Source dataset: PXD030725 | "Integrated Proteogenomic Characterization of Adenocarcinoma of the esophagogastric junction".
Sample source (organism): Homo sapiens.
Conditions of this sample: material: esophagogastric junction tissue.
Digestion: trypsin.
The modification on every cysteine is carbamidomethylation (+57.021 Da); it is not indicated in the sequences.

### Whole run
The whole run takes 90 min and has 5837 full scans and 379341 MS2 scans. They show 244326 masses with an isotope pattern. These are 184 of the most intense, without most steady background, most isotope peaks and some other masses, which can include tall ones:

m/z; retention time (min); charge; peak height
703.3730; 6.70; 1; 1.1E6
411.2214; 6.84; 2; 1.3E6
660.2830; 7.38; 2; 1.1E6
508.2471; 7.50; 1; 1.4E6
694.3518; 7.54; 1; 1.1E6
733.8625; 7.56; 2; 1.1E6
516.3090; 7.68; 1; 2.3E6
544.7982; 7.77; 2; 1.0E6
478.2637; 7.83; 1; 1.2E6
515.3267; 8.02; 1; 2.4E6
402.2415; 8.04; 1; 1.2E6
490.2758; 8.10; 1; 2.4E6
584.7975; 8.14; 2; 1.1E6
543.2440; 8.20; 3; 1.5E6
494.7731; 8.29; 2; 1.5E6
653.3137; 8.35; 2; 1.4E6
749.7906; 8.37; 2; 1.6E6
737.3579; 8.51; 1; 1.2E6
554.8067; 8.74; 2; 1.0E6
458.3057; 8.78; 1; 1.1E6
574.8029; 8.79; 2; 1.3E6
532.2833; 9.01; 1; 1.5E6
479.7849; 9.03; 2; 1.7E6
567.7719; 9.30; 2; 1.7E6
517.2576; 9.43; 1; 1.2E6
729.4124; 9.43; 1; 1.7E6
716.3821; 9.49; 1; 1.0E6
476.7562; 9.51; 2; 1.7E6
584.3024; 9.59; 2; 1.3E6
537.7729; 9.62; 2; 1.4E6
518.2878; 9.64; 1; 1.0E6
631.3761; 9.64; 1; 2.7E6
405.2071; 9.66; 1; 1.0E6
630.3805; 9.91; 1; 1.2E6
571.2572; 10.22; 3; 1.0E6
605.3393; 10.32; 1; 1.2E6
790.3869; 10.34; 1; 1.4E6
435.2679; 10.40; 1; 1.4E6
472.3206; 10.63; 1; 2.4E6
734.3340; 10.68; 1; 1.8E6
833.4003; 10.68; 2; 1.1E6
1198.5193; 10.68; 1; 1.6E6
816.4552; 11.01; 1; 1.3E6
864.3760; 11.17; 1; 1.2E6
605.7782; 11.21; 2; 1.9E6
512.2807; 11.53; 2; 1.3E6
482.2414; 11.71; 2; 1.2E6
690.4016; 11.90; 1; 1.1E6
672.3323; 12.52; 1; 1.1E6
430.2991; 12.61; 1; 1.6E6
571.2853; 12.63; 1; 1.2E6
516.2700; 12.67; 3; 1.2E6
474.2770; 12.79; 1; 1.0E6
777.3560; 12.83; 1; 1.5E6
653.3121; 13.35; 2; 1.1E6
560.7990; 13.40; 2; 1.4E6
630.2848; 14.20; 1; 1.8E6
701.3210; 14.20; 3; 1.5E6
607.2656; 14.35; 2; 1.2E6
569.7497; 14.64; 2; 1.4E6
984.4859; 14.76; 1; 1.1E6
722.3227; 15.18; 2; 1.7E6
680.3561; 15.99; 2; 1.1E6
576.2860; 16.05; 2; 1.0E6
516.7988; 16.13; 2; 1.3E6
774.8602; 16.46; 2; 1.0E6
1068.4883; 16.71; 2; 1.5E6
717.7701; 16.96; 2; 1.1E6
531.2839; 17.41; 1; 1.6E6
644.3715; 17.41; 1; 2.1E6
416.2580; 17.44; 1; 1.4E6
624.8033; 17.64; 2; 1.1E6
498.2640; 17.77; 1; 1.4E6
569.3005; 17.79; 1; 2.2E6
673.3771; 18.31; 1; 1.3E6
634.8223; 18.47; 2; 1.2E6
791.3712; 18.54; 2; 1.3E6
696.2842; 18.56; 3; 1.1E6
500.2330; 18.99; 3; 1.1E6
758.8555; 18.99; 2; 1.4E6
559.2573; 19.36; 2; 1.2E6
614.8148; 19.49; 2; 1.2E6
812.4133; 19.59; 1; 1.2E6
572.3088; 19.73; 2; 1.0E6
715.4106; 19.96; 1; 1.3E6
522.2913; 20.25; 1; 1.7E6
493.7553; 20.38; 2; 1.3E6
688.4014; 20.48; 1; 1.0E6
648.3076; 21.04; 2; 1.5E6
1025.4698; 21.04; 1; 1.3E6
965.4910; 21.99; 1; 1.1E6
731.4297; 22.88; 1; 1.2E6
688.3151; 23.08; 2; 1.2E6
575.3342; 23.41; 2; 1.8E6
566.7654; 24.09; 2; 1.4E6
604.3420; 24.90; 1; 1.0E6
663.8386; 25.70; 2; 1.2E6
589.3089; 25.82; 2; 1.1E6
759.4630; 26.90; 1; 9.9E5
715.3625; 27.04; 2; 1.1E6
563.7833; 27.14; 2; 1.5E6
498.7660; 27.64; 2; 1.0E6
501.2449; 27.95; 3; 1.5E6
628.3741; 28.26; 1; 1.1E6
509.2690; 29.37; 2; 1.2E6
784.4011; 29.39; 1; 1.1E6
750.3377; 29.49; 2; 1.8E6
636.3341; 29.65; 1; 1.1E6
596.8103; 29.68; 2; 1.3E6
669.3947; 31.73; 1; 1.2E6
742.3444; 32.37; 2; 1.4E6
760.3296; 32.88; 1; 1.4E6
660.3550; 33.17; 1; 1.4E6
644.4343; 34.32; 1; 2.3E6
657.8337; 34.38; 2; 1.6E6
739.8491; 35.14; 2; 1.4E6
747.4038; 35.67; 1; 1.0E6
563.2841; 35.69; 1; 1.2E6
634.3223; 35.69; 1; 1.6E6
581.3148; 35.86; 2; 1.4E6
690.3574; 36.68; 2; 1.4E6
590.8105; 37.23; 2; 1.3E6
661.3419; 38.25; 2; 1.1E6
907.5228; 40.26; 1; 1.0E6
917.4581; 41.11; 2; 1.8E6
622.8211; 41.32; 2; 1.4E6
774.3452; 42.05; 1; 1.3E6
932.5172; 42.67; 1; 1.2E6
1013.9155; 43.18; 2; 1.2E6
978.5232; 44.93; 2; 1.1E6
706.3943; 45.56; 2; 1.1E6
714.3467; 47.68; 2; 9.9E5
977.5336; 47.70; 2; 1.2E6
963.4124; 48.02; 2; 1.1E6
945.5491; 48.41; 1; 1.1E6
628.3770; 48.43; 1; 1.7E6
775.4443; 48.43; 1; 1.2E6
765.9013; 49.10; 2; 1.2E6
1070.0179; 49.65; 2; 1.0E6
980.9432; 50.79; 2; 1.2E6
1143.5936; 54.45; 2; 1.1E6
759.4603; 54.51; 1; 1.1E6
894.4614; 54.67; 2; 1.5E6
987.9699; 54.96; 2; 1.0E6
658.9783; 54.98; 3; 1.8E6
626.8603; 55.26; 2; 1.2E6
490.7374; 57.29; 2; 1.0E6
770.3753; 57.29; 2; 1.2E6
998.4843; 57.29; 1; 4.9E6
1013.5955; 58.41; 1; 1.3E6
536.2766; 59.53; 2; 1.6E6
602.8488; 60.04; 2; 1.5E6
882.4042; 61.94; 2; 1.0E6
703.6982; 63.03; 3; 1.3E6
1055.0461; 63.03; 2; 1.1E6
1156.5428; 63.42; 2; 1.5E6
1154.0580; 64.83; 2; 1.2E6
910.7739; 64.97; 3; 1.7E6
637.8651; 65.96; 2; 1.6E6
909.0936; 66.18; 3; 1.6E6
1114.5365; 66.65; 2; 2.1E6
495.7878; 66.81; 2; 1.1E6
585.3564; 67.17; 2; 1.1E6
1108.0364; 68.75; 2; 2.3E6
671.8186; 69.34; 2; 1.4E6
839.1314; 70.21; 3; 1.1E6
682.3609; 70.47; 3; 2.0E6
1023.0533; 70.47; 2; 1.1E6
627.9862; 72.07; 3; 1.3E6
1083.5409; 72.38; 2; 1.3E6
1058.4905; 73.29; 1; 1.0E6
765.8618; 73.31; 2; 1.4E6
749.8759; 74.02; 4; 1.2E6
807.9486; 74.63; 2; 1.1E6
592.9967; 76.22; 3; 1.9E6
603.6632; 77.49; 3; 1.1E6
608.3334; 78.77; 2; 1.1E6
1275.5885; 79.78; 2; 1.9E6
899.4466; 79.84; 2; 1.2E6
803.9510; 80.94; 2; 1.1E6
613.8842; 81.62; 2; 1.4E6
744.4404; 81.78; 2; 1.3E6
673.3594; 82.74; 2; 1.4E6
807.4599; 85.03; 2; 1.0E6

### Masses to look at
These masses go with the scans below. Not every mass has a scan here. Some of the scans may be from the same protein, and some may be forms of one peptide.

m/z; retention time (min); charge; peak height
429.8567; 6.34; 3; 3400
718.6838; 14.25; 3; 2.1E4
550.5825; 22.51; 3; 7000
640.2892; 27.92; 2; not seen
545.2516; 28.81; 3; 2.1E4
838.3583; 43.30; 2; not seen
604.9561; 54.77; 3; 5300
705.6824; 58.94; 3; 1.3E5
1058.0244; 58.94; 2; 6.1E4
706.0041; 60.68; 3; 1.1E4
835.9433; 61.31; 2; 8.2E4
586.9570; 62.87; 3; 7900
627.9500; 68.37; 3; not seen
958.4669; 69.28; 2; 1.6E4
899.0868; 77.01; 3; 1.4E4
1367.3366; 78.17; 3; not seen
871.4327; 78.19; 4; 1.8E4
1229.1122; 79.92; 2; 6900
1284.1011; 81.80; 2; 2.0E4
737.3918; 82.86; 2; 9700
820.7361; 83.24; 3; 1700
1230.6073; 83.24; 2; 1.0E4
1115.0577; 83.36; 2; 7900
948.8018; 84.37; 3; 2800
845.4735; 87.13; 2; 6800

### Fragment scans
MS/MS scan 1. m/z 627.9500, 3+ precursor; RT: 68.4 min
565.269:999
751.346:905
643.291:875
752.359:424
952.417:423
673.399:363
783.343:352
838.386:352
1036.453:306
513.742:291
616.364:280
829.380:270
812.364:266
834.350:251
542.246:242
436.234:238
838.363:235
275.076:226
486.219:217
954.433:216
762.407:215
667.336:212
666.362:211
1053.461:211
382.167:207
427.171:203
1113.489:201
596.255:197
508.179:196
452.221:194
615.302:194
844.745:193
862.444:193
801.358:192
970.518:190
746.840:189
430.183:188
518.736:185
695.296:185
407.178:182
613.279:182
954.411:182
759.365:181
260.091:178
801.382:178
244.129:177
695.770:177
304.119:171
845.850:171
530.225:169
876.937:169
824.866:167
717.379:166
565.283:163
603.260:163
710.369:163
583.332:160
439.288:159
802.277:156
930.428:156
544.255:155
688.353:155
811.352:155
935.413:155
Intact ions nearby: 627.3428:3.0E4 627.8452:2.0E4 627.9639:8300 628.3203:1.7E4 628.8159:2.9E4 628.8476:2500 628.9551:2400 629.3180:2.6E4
Peak labels:
y3	436.23
b8-H2O^2+	513.74
y8-NH3^2+	518.74
b4	542.25
y4	565.27
a5	615.30
b5	643.29
y5	751.35
a6	801.38
b6-H2O	811.35
b6	829.38
y6	838.39
b13-NH3^2+	845.85
b7	930.43
y7-NH3	935.41
y7	952.42
y8-NH3	1036.45
y8	1053.46
b9-H2O	1113.49
Putative peptide: AHFWTWTNSWENFR (prob. 99%)
Protein: N-acetylgalactosamine-6-sulfatase (GALNS, P34059)

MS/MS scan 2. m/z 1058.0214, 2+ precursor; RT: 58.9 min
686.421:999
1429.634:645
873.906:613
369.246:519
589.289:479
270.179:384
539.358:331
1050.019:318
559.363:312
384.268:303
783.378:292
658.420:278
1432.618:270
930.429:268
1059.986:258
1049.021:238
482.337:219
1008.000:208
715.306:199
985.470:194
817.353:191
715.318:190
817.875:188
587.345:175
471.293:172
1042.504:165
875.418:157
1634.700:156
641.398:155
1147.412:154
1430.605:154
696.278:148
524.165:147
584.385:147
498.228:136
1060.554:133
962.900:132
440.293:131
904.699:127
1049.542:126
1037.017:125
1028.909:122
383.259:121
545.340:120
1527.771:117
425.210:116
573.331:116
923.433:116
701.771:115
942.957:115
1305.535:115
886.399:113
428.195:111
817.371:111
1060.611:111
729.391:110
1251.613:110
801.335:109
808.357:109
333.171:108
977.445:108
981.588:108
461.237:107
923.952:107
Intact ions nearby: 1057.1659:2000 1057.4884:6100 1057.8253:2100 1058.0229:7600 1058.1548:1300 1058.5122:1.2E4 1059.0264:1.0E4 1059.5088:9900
Peak labels:
b3	270.18
b4	369.25
y4	461.24
b5	482.34
b6	539.36
y5	589.29
b7	686.42
y12^2+	715.32
y7	783.38
y14-H2O^2+	808.36
y14^2+	817.37
y14^2+ isotope	817.88
y15^2+	873.91
y16^2+	923.43
y8	930.43
precursor-H2O^2+	1049.02
y12	1429.63
Putative peptide: GLVVLGFPCNQFGHQENAK (prob. 99%)
Protein: Glutathione peroxidase 1 (GPX1, P07203)

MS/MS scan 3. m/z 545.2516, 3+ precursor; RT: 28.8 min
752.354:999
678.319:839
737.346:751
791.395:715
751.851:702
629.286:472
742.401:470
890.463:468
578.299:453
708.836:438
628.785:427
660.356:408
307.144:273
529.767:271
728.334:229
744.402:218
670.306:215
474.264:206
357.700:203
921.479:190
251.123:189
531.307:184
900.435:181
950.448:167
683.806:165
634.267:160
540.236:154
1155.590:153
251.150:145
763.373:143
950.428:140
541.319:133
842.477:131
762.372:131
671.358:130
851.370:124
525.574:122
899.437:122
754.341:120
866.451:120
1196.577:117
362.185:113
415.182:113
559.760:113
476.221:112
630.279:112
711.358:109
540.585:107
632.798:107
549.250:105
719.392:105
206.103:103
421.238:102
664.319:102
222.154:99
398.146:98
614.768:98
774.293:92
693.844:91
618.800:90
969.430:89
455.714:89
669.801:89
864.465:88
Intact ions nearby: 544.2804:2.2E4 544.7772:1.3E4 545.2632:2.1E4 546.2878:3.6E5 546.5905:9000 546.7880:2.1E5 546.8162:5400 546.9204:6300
Peak labels:
a2	251.12
y2	307.14
b10^2+	614.77
y10^2+	628.79
y10^2+ isotope	629.29
b11^2+	664.32
y11-NH3^2+	669.80
y11^2+	678.32
y12^2+	751.85
y12^2+ isotope	752.35
y6	762.37
y7	899.44
Putative peptide: MFVNNEHDLQVCK (prob. 99%)
Protein: AP2-associated protein kinase 1 (AAK1, Q2M2I8)
Looks chimeric with: KRPASMAVMEGDLVK (3+, m/z 544.62): y6 660.36, b6 671.36, b7 742.40, y7 791.40, y8 890.46

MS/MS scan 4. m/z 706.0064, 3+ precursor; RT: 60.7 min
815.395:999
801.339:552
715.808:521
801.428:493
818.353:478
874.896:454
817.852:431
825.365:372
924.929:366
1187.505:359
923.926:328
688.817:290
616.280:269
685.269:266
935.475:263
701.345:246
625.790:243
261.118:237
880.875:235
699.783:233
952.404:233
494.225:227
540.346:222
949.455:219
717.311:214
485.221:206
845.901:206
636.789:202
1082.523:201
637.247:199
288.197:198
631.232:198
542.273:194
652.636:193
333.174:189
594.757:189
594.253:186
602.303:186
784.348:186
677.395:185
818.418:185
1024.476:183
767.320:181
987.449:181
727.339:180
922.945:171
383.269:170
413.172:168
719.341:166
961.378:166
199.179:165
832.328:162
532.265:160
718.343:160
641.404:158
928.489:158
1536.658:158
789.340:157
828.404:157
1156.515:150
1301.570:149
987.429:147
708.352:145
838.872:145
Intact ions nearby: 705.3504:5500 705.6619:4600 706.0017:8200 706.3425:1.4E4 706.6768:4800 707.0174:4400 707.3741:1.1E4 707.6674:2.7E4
Compared with scan 2, this peptide measures about 0.97 Da heavier. Shifted by that mass, divided by the ion's charge: that scan's y7 to 784.35, y12^2+ to 715.81, y14^2+ to 817.85, y16^2+ to 923.93.
Peak labels:
y3	333.17
y12^2+	715.81
y6	727.34
y7-NH3	767.32
y7	784.35
y13^2+	789.34
y14^2+	817.85
y14^2+ isotope	818.35
y16^2+	923.93
y10-NH3	1156.52
Putative peptide: GLVVLGFPCNQFGHQEN(deam)AK (prob. 75%); GLVVLGFPCNQFGHQ(deam)ENAK (prob. 5%)
The fragments leave the site open.
Protein: Glutathione peroxidase 1 (GPX1, P07203), if the peptide is right

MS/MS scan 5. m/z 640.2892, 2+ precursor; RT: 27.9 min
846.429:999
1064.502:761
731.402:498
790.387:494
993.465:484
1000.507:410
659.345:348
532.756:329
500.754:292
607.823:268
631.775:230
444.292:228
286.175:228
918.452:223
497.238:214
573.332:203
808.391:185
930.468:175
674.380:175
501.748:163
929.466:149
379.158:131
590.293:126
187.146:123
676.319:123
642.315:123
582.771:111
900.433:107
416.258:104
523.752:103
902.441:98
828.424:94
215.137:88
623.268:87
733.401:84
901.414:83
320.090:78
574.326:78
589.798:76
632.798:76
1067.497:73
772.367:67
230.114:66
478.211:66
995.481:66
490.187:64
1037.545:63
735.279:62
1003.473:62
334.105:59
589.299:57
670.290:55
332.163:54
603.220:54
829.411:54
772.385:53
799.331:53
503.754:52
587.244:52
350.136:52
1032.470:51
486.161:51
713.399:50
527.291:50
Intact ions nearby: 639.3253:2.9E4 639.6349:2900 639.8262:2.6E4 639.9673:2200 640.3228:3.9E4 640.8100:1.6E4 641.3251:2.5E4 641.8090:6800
Peak labels:
y3	416.26
b4	490.19
y4-H2O	527.29
y9^2+	582.77
b5-H2O	603.22
precursor-NH3^2+	631.78
y5-NH3	642.32
y5	659.35
b6	735.28
y6-H2O	772.39
y6	790.39
y7-H2O	900.43
y7-NH3	901.41
y7	918.45
Putative peptide: DYT(-h2o)QMNELQR (prob. 60%); D(-h2o)YTQMNELQR (prob. 25%)
The fragments leave the site open.
Protein: Glutathione peroxidase 1 (GPX1, P07203)

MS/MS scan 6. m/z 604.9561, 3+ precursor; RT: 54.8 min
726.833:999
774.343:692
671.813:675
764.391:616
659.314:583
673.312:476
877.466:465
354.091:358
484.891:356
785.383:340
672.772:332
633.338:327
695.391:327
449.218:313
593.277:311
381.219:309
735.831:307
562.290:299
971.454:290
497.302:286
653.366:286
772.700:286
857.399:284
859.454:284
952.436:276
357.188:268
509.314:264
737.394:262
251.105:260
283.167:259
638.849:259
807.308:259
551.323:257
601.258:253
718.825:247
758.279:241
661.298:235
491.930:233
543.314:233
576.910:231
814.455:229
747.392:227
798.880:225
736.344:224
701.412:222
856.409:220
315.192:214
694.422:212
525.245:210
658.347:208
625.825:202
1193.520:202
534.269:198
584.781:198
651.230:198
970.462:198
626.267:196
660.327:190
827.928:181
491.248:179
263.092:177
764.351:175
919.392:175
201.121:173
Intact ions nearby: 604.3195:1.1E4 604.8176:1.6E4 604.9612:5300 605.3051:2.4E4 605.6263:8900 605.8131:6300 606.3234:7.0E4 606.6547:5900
Peak labels:
y3	381.22
y4	509.31
y9^2+	671.81
y5	695.39
y10-H2O^2+	726.83
y10^2+	735.83
y13^2+	856.41
y7-H2O	952.44
y7	970.46
Putative peptide: TGALQWWCDWKPHK (prob. 99%)
Protein: Tectonin beta-propeller repeat-containing protein 1 (TECPR1, Q7Z6L1)

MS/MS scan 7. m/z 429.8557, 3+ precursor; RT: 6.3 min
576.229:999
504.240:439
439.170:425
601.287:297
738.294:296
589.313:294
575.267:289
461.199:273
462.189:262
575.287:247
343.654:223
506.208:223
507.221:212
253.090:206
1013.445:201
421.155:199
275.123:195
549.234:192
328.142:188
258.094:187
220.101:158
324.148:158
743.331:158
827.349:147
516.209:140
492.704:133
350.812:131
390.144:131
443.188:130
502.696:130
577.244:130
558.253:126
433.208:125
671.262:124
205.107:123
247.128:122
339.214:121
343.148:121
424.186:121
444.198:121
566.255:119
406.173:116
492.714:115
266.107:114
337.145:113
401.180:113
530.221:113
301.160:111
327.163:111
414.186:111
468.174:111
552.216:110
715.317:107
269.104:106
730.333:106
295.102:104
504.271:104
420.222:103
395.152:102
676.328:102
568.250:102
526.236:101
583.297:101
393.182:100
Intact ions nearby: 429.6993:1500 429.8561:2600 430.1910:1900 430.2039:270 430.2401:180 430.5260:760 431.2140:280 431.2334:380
Peak labels:
a2	247.13
b2	275.12
y8^2+	414.19
precursor-NH3^3+	424.19
a3	433.21
internal HWD	439.17
b3-H2O	443.19
b3	461.20
y5	504.24
y9^2+	507.22
y6-NH3	558.25
y6	575.29
b4	576.23
y8	827.35
y9	1013.45
Putative peptide: HHWDHAGGNEK (prob. 95%)
Protein: Hydroxyacylglutathione hydrolase, mitochondrial (HAGH, Q16775)

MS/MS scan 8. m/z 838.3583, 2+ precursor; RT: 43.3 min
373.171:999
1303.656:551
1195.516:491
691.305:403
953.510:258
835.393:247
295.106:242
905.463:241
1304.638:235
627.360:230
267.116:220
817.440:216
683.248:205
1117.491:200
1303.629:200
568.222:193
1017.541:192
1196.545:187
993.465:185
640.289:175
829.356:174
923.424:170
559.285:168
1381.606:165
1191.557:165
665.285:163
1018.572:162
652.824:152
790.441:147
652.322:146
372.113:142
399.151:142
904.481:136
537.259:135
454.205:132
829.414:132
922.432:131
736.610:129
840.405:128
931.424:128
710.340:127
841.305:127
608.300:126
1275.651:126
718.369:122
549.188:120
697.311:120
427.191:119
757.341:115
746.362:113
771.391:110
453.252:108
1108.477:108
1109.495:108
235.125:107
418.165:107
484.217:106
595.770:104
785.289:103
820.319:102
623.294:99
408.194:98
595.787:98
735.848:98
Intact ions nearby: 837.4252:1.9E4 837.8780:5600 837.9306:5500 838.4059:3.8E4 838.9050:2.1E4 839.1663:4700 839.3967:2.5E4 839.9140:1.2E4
Peak labels:
a2	267.12
b2	295.11
y3	408.19
b4	568.22
y5	665.29
b5	683.25
y12^2+	691.31
precursor-H2O^2+	829.36
y7	835.39
b7	841.31
y8	922.43
y9	993.47
y10	1108.48
y11	1195.52
y12	1381.61
Putative peptide: YMWSDASGLQECTK (prob. 99%)
Protein: Tectonin beta-propeller repeat-containing protein 1 (TECPR1, Q7Z6L1)

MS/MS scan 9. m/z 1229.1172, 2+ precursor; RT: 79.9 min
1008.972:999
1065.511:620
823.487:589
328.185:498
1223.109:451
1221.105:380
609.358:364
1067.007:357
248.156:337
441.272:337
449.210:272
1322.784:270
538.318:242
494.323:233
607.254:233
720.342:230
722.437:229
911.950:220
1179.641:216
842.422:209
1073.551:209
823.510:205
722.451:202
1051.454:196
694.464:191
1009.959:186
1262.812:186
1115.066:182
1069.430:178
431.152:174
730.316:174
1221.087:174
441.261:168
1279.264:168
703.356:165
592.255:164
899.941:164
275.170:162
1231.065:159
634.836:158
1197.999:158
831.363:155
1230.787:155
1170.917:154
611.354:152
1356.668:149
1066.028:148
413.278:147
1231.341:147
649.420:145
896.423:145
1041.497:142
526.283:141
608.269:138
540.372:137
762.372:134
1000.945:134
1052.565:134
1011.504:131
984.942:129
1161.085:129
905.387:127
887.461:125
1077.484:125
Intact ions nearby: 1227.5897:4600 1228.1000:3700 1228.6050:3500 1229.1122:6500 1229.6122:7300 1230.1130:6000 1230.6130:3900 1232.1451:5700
Peak labels:
y2	248.16
b3	328.19
b4	441.27
b5	538.32
y5	607.25
b6	609.36
y6	720.34
b7	722.45
b8	823.49
y17^2+	1008.97
b10	1052.57
y18^2+	1065.51
y19^2+	1115.07
Putative peptide: VEVLPALTDNYM(ox)YLVIDDETK (prob. 99%)
Protein: Hydroxyacylglutathione hydrolase, mitochondrial (HAGH, Q16775)

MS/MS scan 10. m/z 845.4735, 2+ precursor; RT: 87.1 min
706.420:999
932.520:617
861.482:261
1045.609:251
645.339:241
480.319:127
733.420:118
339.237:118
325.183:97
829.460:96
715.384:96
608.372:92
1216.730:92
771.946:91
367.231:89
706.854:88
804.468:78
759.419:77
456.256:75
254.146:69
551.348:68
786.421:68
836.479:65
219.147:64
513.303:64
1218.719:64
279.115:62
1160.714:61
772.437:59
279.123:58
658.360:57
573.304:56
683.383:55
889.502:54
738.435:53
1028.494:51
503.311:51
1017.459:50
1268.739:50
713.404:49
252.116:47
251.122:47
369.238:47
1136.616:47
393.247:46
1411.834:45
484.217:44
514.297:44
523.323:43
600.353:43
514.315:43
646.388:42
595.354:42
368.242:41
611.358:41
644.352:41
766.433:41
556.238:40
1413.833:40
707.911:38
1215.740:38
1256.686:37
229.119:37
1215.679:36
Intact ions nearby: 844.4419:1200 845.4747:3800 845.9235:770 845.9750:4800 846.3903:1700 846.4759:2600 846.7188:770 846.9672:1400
Peak labels:
a2	251.12
internal PVG	254.15
b2	279.12
internal PVGL	367.23
internal PVGLI	480.32
y11-H2O^2+	514.30
y13^2+	608.37
b6	645.34
y6	646.39
y15^2+	706.42
y7	733.42
y16^2+	771.95
y8	804.47
b8	829.46
precursor-H2O^2+	836.48
y9	861.48
y10	932.52
y11	1045.61
y15	1411.83
Putative peptide: FMPVGLIAGASLLMAAK (prob. 99%)
Protein: Transmembrane protein 14B (TMEM14B, Q9NUH8) (or a close relative)

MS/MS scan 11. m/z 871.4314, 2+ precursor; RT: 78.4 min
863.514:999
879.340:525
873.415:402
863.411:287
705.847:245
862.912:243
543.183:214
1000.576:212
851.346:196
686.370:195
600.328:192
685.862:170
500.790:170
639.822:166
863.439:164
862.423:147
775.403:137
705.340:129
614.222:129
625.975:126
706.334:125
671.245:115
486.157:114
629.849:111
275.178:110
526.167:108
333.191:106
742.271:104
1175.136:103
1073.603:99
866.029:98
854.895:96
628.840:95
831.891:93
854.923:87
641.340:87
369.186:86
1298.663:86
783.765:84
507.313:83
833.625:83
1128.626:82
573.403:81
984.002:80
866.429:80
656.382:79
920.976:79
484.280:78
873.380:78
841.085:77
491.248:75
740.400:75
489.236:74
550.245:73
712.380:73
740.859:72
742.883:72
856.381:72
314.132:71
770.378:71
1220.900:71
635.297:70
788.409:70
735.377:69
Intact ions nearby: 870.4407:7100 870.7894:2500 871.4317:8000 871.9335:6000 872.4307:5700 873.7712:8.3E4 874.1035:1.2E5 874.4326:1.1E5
Peak labels:
b4	486.16
y8^2+	500.79
b5-NH3	526.17
b5	543.18
y11^2+	600.33
b6	614.22
y12^2+	628.84
b7	671.25
b8	742.27
a9	851.35
precursor-H2O^2+	862.42
precursor-NH3^2+	862.91
precursor-NH3^2+ isotope	863.41
y7	863.51
b9	879.34
y8	1000.58
y10	1128.63
Putative peptide: CEVN(-nh3)GAGAHPLFAFLR (prob. 25%)
Protein: Glutathione peroxidase 1 (GPX1, P07203), if the peptide is right

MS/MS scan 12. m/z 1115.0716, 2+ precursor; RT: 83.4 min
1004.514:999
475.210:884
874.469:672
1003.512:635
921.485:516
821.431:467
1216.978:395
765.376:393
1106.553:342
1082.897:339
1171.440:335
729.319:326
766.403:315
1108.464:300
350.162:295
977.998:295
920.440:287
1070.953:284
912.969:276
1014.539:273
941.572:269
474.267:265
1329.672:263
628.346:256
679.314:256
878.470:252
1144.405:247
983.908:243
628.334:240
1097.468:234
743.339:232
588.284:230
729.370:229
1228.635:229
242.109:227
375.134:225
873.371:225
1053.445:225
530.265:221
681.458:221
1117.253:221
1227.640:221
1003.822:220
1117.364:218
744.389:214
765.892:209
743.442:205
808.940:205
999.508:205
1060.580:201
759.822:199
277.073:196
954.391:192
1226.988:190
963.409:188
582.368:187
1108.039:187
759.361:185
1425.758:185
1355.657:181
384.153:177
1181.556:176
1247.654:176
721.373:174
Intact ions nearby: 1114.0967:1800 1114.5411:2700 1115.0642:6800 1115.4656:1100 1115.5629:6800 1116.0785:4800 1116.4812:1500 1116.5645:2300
Peak labels:
y3-H2O	242.11
y5	475.21
b5-H2O	628.35
b12^2+	729.37
b14^2+	821.43
b7	874.47
b16-NH3^2+	912.97
b16^2+	921.49
b8	1003.51
y10	1014.54
precursor-NH3^2+	1106.55
y13	1355.66
Putative peptide: RFQTIDIEPDIEALLSQGPS (prob. 45%)
Protein: Glutathione peroxidase 1 (GPX1, P07203), if the peptide is right

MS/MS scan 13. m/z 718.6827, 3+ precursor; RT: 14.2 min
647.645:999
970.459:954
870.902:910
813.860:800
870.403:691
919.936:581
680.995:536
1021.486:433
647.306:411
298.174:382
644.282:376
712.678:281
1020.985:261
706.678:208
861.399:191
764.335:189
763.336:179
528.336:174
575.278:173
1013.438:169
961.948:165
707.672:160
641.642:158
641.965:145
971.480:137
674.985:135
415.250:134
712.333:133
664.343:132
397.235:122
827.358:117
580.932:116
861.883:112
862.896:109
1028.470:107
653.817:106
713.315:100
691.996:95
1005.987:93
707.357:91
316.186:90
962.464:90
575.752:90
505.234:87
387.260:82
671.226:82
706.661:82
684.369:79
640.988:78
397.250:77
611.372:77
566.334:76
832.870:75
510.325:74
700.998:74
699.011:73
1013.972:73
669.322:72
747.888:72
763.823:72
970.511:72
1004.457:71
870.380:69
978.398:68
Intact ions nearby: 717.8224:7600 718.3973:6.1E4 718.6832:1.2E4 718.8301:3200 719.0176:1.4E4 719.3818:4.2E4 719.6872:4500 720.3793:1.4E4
Against scan 7, this peptide measures about 866.48 Da heavier. Shared peaks include scan 7's y6, y8 and y9.
Peak labels:
b3-H2O	298.17
b3	316.19
a4	387.26
b4-H2O	397.25
b4	415.25
b5-H2O	510.33
b5	528.34
y6	575.28
y10^2+	575.75
b6-H2O	611.37
y11^2+	644.28
y17^3+	647.31
b11^2+	664.34
y18^3+	681.00
y7	712.33
precursor-H2O^3+	712.68
y13^2+	763.34
y14^2+	813.86
y8	827.36
y15-H2O^2+	861.40
y15-NH3^2+	861.88
y15^2+	870.40
y15^2+ isotope	870.90
y16^2+	919.94
y17-NH3^2+	961.95
y17^2+	970.46
b18^2+	1004.46
y9	1013.44
y18^2+	1020.99
y18^2+ isotope	1021.49
Putative peptide: LTTVLTTHHHWDHAGGNEK (prob. 99%)
Protein: Hydroxyacylglutathione hydrolase, mitochondrial (HAGH, Q16775)

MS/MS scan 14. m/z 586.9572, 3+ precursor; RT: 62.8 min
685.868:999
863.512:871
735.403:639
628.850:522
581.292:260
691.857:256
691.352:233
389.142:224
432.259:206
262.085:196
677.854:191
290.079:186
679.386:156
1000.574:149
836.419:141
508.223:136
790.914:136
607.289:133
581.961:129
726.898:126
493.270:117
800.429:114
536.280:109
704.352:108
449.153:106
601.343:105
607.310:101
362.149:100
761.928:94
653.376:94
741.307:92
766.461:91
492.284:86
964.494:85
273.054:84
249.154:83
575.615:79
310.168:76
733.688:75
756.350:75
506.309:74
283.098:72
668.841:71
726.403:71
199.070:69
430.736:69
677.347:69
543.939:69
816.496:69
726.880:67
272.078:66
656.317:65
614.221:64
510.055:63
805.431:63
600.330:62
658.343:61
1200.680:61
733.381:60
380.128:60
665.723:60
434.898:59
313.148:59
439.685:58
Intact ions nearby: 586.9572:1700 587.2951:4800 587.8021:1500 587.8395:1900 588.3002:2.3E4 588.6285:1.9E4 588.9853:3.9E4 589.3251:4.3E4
Peak labels:
a2	262.09
b2	290.08
b3	389.14
y7^2+	432.26
b9-H2O^2+	439.69
y8-NH3^2+	492.28
y4	506.31
precursor-NH3^3+	581.29
y11^2+	600.33
b6-NH3	614.22
y12^2+	628.85
y5	653.38
y13-NH3^2+	677.35
y13^2+	685.87
y14-NH3^2+	726.90
y14^2+	735.40
b8-H2O	741.31
y6	766.46
y15-H2O^2+	790.91
y7	863.51
y8	1000.57
Putative peptide: CEVNGAGAHPLFAFLR (prob. 99%)
Protein: Glutathione peroxidase 1 (GPX1, P07203)

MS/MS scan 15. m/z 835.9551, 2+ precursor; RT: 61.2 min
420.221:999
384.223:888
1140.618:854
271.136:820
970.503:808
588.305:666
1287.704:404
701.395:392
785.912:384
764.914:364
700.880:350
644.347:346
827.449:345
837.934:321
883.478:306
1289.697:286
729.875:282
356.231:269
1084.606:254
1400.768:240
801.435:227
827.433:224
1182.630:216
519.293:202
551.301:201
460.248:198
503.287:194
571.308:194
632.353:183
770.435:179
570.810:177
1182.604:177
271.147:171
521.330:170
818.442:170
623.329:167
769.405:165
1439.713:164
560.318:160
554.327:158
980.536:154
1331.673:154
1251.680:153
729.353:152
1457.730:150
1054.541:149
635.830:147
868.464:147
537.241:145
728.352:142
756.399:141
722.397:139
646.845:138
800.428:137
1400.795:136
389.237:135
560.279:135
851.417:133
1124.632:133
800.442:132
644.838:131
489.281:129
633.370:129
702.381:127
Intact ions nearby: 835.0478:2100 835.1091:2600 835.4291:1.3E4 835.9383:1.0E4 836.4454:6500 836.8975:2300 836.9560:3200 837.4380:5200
Peak labels:
b3	271.14
a4	356.23
b4	384.22
y3	420.22
y4	519.29
a6	560.32
y10^2+	570.81
y10^2+ isotope	571.31
b6	588.31
y11-NH3^2+	635.83
y11^2+	644.35
y12^2+	700.88
b7	701.40
y13-NH3^2+	756.40
y13^2+	764.91
b8-H2O	770.44
y14^2+	800.44
precursor-NH3^2+	827.45
y7	883.48
y8	970.50
y10	1140.62
b12	1251.68
y11	1287.70
y12	1400.77
Putative peptide: AAQIFGLSNHLVWSK (prob. 99%)
Protein: Bifunctional phosphoribosylaminoimidazole carboxylase/phosphoribosylaminoimidazole succinocarboxamide synthetase (PAICS, P22234)

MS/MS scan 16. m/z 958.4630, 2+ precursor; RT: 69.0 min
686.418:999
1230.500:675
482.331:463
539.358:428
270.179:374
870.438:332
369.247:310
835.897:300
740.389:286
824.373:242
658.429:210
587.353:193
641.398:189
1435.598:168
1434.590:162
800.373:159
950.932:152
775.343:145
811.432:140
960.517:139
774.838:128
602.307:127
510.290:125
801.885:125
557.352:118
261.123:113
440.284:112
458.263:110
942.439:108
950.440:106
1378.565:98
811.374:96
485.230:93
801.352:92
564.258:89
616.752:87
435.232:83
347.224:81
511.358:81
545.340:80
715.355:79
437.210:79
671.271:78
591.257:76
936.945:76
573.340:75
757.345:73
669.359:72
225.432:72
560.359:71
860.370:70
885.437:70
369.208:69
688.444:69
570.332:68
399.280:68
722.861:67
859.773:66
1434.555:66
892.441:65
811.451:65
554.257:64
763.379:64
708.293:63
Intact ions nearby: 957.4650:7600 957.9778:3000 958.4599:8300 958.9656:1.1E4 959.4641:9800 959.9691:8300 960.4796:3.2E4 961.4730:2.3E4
Peak labels:
b3	270.18
b4	369.25
b5	482.33
a6	511.36
b6	539.36
a7	658.43
b7	686.42
b16^2+	892.44
y10	1230.50
y12	1434.59
y12 isotope	1435.60
Putative peptide: GLVVLGFPCNQFGHQEN (prob. 50%)
Protein: Glutathione peroxidase 1 (GPX1, P07203), if the peptide is right

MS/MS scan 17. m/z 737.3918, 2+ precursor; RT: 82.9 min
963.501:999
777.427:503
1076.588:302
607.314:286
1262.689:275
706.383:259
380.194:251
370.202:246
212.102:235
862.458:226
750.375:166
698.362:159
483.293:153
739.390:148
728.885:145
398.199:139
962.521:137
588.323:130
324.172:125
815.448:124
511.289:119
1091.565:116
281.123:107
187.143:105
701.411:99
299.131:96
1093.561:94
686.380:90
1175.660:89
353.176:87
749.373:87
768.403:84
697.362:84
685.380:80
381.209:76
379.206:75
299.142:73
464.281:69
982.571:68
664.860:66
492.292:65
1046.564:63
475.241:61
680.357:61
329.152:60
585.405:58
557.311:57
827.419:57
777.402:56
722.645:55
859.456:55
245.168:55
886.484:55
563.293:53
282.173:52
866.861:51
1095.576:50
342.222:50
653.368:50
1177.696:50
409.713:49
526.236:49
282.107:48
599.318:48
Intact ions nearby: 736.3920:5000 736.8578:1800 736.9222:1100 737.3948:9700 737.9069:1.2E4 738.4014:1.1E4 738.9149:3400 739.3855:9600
Peak labels:
b2	212.10
b3-H2O	281.12
b3-NH3	282.11
b3	299.13
y3	379.21
b4-H2O	380.19
b4	398.20
a5	483.29
y4	492.29
b5	511.29
y10^2+	588.32
y5	607.31
y12-NH3^2+	680.36
b6	697.36
y6	706.38
precursor-NH3^2+	728.89
b7	768.40
y7	777.43
y8	963.50
y9	1076.59
b10	1095.58
y10	1175.66
y11	1262.69
Putative peptide: PNSVLWAVDLFGR (prob. 99%)
Protein: Tectonin beta-propeller repeat-containing protein 1 (TECPR1, Q7Z6L1)
Looks chimeric with: LGLVEFNILWNR (2+, m/z 737.41): y3 475.24, y5 701.41, y6 815.45, y7 962.52, y8 1091.57

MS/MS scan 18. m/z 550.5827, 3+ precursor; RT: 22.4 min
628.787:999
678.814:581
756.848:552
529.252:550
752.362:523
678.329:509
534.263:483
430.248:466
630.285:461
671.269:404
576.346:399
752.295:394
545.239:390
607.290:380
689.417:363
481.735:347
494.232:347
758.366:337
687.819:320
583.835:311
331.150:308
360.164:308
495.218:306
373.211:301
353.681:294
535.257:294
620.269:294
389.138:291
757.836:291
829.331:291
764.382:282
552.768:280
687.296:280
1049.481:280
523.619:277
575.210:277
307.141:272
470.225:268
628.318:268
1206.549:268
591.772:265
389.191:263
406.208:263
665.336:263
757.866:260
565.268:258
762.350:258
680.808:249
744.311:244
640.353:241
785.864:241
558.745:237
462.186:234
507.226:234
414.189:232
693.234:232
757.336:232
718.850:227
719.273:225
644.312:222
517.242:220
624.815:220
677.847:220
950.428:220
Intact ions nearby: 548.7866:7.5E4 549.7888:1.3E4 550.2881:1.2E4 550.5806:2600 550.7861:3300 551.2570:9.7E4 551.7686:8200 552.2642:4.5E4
Against scan 3, the neutral mass is about 15.99 Da heavier. Recurring here: scan 3's y2, y10^2+ and y11^2+.
Peak labels:
y2	307.14
y3-NH3	389.19
y3	406.21
y4-NH3	517.24
precursor-CH4SO^3+	529.25
y4	534.26
b9^2+	558.75
y10-NH3^2+	620.27
y10^2+	628.79
y11^2+	678.33
Putative peptide: M(ox)FVNNEHDLQVCK (prob. 90%)
Protein: AP2-associated protein kinase 1 (AAK1, Q2M2I8)

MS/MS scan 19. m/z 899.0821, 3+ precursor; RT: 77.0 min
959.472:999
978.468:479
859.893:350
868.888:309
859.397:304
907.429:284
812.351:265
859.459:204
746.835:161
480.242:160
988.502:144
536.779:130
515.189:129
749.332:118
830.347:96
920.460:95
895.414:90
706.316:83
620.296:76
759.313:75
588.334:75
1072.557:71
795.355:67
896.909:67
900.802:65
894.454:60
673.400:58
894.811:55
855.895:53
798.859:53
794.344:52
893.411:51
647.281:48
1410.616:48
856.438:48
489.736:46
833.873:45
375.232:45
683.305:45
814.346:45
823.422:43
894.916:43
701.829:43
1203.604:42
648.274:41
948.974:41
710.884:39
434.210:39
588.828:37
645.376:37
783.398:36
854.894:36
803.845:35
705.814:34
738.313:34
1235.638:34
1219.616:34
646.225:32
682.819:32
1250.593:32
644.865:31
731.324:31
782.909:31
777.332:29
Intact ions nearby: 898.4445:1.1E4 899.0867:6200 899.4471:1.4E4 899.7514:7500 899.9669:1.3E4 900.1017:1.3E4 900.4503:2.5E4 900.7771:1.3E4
Peak labels:
y3	434.21
y7^2+	480.24
b9^2+	489.74
internal PQCE	515.19
y8^2+	536.78
y4	620.30
internal PQCEM	646.23
b6	647.28
y5-H2O	731.32
b13-NH3^2+	738.31
b13^2+	746.84
y5	749.33
internal PQCEMI	759.31
b7-NH3	777.33
b7	794.34
b14-NH3^2+	803.85
b14^2+	812.35
y13^2+	859.40
b15-H2O^2+	859.89
b15^2+	868.89
precursor-NH3^3+	893.41
y14^2+	894.92
y14^2+ isotope	895.41
b8	907.43
y7	959.47
b9	978.47
y8	1072.56
b11	1203.60
Putative peptide: KCGETAFIAPQCEMIPIEWVCR (prob. 99%)
Protein: Bifunctional phosphoribosylaminoimidazole carboxylase/phosphoribosylaminoimidazole succinocarboxamide synthetase (PAICS, P22234)

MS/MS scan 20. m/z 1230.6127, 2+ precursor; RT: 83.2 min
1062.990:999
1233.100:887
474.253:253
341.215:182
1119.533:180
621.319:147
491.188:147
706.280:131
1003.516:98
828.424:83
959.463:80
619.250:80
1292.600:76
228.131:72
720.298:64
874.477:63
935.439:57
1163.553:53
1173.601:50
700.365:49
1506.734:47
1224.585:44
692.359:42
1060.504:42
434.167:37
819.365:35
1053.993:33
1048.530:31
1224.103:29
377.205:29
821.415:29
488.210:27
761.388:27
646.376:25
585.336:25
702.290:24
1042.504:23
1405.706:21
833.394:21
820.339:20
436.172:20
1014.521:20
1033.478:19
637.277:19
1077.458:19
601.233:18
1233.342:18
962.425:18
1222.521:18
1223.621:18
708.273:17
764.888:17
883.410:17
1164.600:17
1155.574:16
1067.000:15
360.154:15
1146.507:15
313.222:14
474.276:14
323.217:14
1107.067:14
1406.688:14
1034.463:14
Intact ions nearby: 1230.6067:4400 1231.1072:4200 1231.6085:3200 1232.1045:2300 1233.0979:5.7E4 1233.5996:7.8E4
Peak labels:
y4	434.17
y5	491.19
y6-H2O	601.23
y6	619.25
b5	646.38
y7	706.28
b6	761.39
b13^2+	764.89
y8	819.37
b14^2+	821.42
b7	874.48
b8	1003.52
Putative peptide: RFQTIDIEPDIEALLSQGPSCA (prob. 90%)
Protein: Glutathione peroxidase 1 (GPX1, P07203)

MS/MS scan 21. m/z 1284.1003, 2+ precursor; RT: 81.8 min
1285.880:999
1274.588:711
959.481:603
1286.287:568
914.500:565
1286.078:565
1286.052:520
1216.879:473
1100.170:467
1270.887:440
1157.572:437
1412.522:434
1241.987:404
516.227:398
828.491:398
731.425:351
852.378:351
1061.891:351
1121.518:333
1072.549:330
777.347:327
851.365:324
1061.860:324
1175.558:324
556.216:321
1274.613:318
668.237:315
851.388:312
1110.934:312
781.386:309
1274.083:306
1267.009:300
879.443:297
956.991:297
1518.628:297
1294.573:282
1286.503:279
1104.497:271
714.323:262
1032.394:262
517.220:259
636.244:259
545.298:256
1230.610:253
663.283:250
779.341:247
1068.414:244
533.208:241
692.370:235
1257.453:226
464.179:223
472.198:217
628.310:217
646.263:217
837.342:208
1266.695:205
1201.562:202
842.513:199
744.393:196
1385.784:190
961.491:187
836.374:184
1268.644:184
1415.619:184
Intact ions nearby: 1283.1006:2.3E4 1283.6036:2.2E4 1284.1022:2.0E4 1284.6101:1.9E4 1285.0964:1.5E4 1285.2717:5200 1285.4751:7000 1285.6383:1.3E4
Peak labels:
b7	779.34
y7	959.48
y8	1072.55
y19^2+	1175.56
Putative peptide: CGETAFIAPQCEMIPIEWVCR (prob. 55%)
Protein: Bifunctional phosphoribosylaminoimidazole carboxylase/phosphoribosylaminoimidazole succinocarboxamide synthetase (PAICS, P22234), if the peptide is right

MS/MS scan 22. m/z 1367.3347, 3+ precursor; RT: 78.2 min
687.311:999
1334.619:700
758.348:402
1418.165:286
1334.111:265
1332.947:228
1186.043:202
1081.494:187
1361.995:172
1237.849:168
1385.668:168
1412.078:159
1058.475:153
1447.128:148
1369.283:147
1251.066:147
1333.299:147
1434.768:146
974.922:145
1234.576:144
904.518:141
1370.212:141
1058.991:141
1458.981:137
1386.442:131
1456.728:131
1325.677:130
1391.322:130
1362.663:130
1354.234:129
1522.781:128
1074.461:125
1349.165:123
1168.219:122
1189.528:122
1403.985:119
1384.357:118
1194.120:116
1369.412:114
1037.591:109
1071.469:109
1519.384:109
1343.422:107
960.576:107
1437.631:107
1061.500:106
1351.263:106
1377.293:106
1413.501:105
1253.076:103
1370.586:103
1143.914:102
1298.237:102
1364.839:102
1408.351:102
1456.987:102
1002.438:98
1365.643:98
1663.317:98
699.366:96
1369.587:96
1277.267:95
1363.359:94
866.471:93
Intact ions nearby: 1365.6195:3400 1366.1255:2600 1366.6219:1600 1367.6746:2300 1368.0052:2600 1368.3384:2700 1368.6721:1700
Peak labels:
y6	687.31
y7	758.35
y9	1058.48
y20^2+	1186.04
y10	1189.53
y23^2+	1334.11
y23^2+ isotope	1334.62
b24-NH3^2+	1362.66
b29-NH3^2+	1663.32
Putative peptide: ITSVVQQHQEALVPAQPQLNVCNWAVMNWAPPGCEK (prob. 60%)
Protein: N-acetylgalactosamine-6-sulfatase (GALNS, P34059), if the peptide is right

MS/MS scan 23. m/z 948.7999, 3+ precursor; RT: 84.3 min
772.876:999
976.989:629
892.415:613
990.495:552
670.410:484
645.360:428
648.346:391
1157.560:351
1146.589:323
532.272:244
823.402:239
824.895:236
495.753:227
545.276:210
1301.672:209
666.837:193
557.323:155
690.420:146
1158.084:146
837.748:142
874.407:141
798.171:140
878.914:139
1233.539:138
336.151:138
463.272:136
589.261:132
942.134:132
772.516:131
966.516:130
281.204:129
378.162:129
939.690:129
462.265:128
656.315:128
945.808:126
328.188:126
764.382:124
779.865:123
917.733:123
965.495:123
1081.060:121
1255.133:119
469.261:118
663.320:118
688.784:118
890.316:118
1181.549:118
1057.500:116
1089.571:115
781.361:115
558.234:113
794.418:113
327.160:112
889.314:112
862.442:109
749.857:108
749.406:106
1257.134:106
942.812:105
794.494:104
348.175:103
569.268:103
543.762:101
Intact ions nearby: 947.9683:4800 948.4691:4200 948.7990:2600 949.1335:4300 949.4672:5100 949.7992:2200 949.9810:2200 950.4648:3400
Peak labels:
b3	336.15
y4	462.27
y8^2+	495.75
b5	532.27
b6	645.36
y5	648.35
y11^2+	666.84
y13^2+	772.88
y14^2+	823.40
y7	862.44
b8-H2O	874.41
b8	892.42
precursor-H2O^3+	942.81
y17^2+	976.99
y8	990.50
y9	1089.57
y10	1146.59
y22^2+	1255.13
Putative peptide: TAYPVISCPPLTPDWGVQDVWSSLR (prob. 99%)
Protein: Bifunctional phosphoribosylaminoimidazole carboxylase/phosphoribosylaminoimidazole succinocarboxamide synthetase (PAICS, P22234)

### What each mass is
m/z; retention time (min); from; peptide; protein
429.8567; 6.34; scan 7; HHWDHAGGNEK; HAGH
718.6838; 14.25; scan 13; LTTVLTTHHHWDHAGGNEK; HAGH
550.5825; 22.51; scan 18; M(ox)FVNNEHDLQVCK; AAK1
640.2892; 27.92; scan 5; DYT(-h2o)QMNELQR (site uncertain); GPX1
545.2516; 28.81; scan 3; MFVNNEHDLQVCK; AAK1
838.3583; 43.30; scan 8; YMWSDASGLQECTK; TECPR1
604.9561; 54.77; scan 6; TGALQWWCDWKPHK; TECPR1
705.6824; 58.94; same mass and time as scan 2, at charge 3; GLVVLGFPCNQFGHQENAK; GPX1
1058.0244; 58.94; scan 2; GLVVLGFPCNQFGHQENAK; GPX1
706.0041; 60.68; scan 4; GLVVLGFPCNQFGHQEN(deam)AK (uncertain); GPX1, if the peptide is right
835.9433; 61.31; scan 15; AAQIFGLSNHLVWSK; PAICS
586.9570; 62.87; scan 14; CEVNGAGAHPLFAFLR; GPX1
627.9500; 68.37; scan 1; AHFWTWTNSWENFR; GALNS
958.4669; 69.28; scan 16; GLVVLGFPCNQFGHQEN (only a guess); GPX1, if the peptide is right
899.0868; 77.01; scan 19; KCGETAFIAPQCEMIPIEWVCR; PAICS
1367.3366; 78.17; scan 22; ITSVVQQHQEALVPAQPQLNVCNWAVMNWAPPGCEK (uncertain); GALNS, if the peptide is right
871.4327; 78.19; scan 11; CEVN(-nh3)GAGAHPLFAFLR (only a guess); GPX1, if the peptide is right
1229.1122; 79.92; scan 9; VEVLPALTDNYM(ox)YLVIDDETK; HAGH
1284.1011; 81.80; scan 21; CGETAFIAPQCEMIPIEWVCR (uncertain); PAICS, if the peptide is right
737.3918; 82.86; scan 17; PNSVLWAVDLFGR; TECPR1
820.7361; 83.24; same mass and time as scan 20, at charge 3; RFQTIDIEPDIEALLSQGPSCA; GPX1
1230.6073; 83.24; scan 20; RFQTIDIEPDIEALLSQGPSCA; GPX1
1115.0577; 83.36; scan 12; RFQTIDIEPDIEALLSQGPS (only a guess); GPX1, if the peptide is right
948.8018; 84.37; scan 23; TAYPVISCPPLTPDWGVQDVWSSLR; PAICS
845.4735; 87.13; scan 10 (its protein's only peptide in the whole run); FMPVGLIAGASLLMAAK; TMEM14B (or a close relative) (rests on one peptide)

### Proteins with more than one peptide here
- Scans 2, 5, 14 and 20: 4 peptides of Glutathione peroxidase 1 (GPX1, P07203). These scans cover residues 55-64, 70-88, 115-130 and 182-203 of its 203 residues. Scans 4, 11, 12 and 16 may belong here too.
- Scans 6, 8 and 17: 3 peptides of Tectonin beta-propeller repeat-containing protein 1 (TECPR1, Q7Z6L1). These scans cover residues 2-14, 612-625 and 845-858 of its 1165 residues.
- Scans 7, 9 and 13: 3 peptides of Hydroxyacylglutathione hydrolase, mitochondrial (HAGH, Q16775). These scans cover residues 51-71 and 95-113 of its 308 residues.
- Scans 15, 19 and 23: 3 peptides of Bifunctional phosphoribosylaminoimidazole carboxylase/phosphoribosylaminoimidazole succinocarboxamide synthetase (PAICS, P22234). These scans cover residues 80-101, 343-367 and 387-401 of its 425 residues. Scan 21 may belong here too.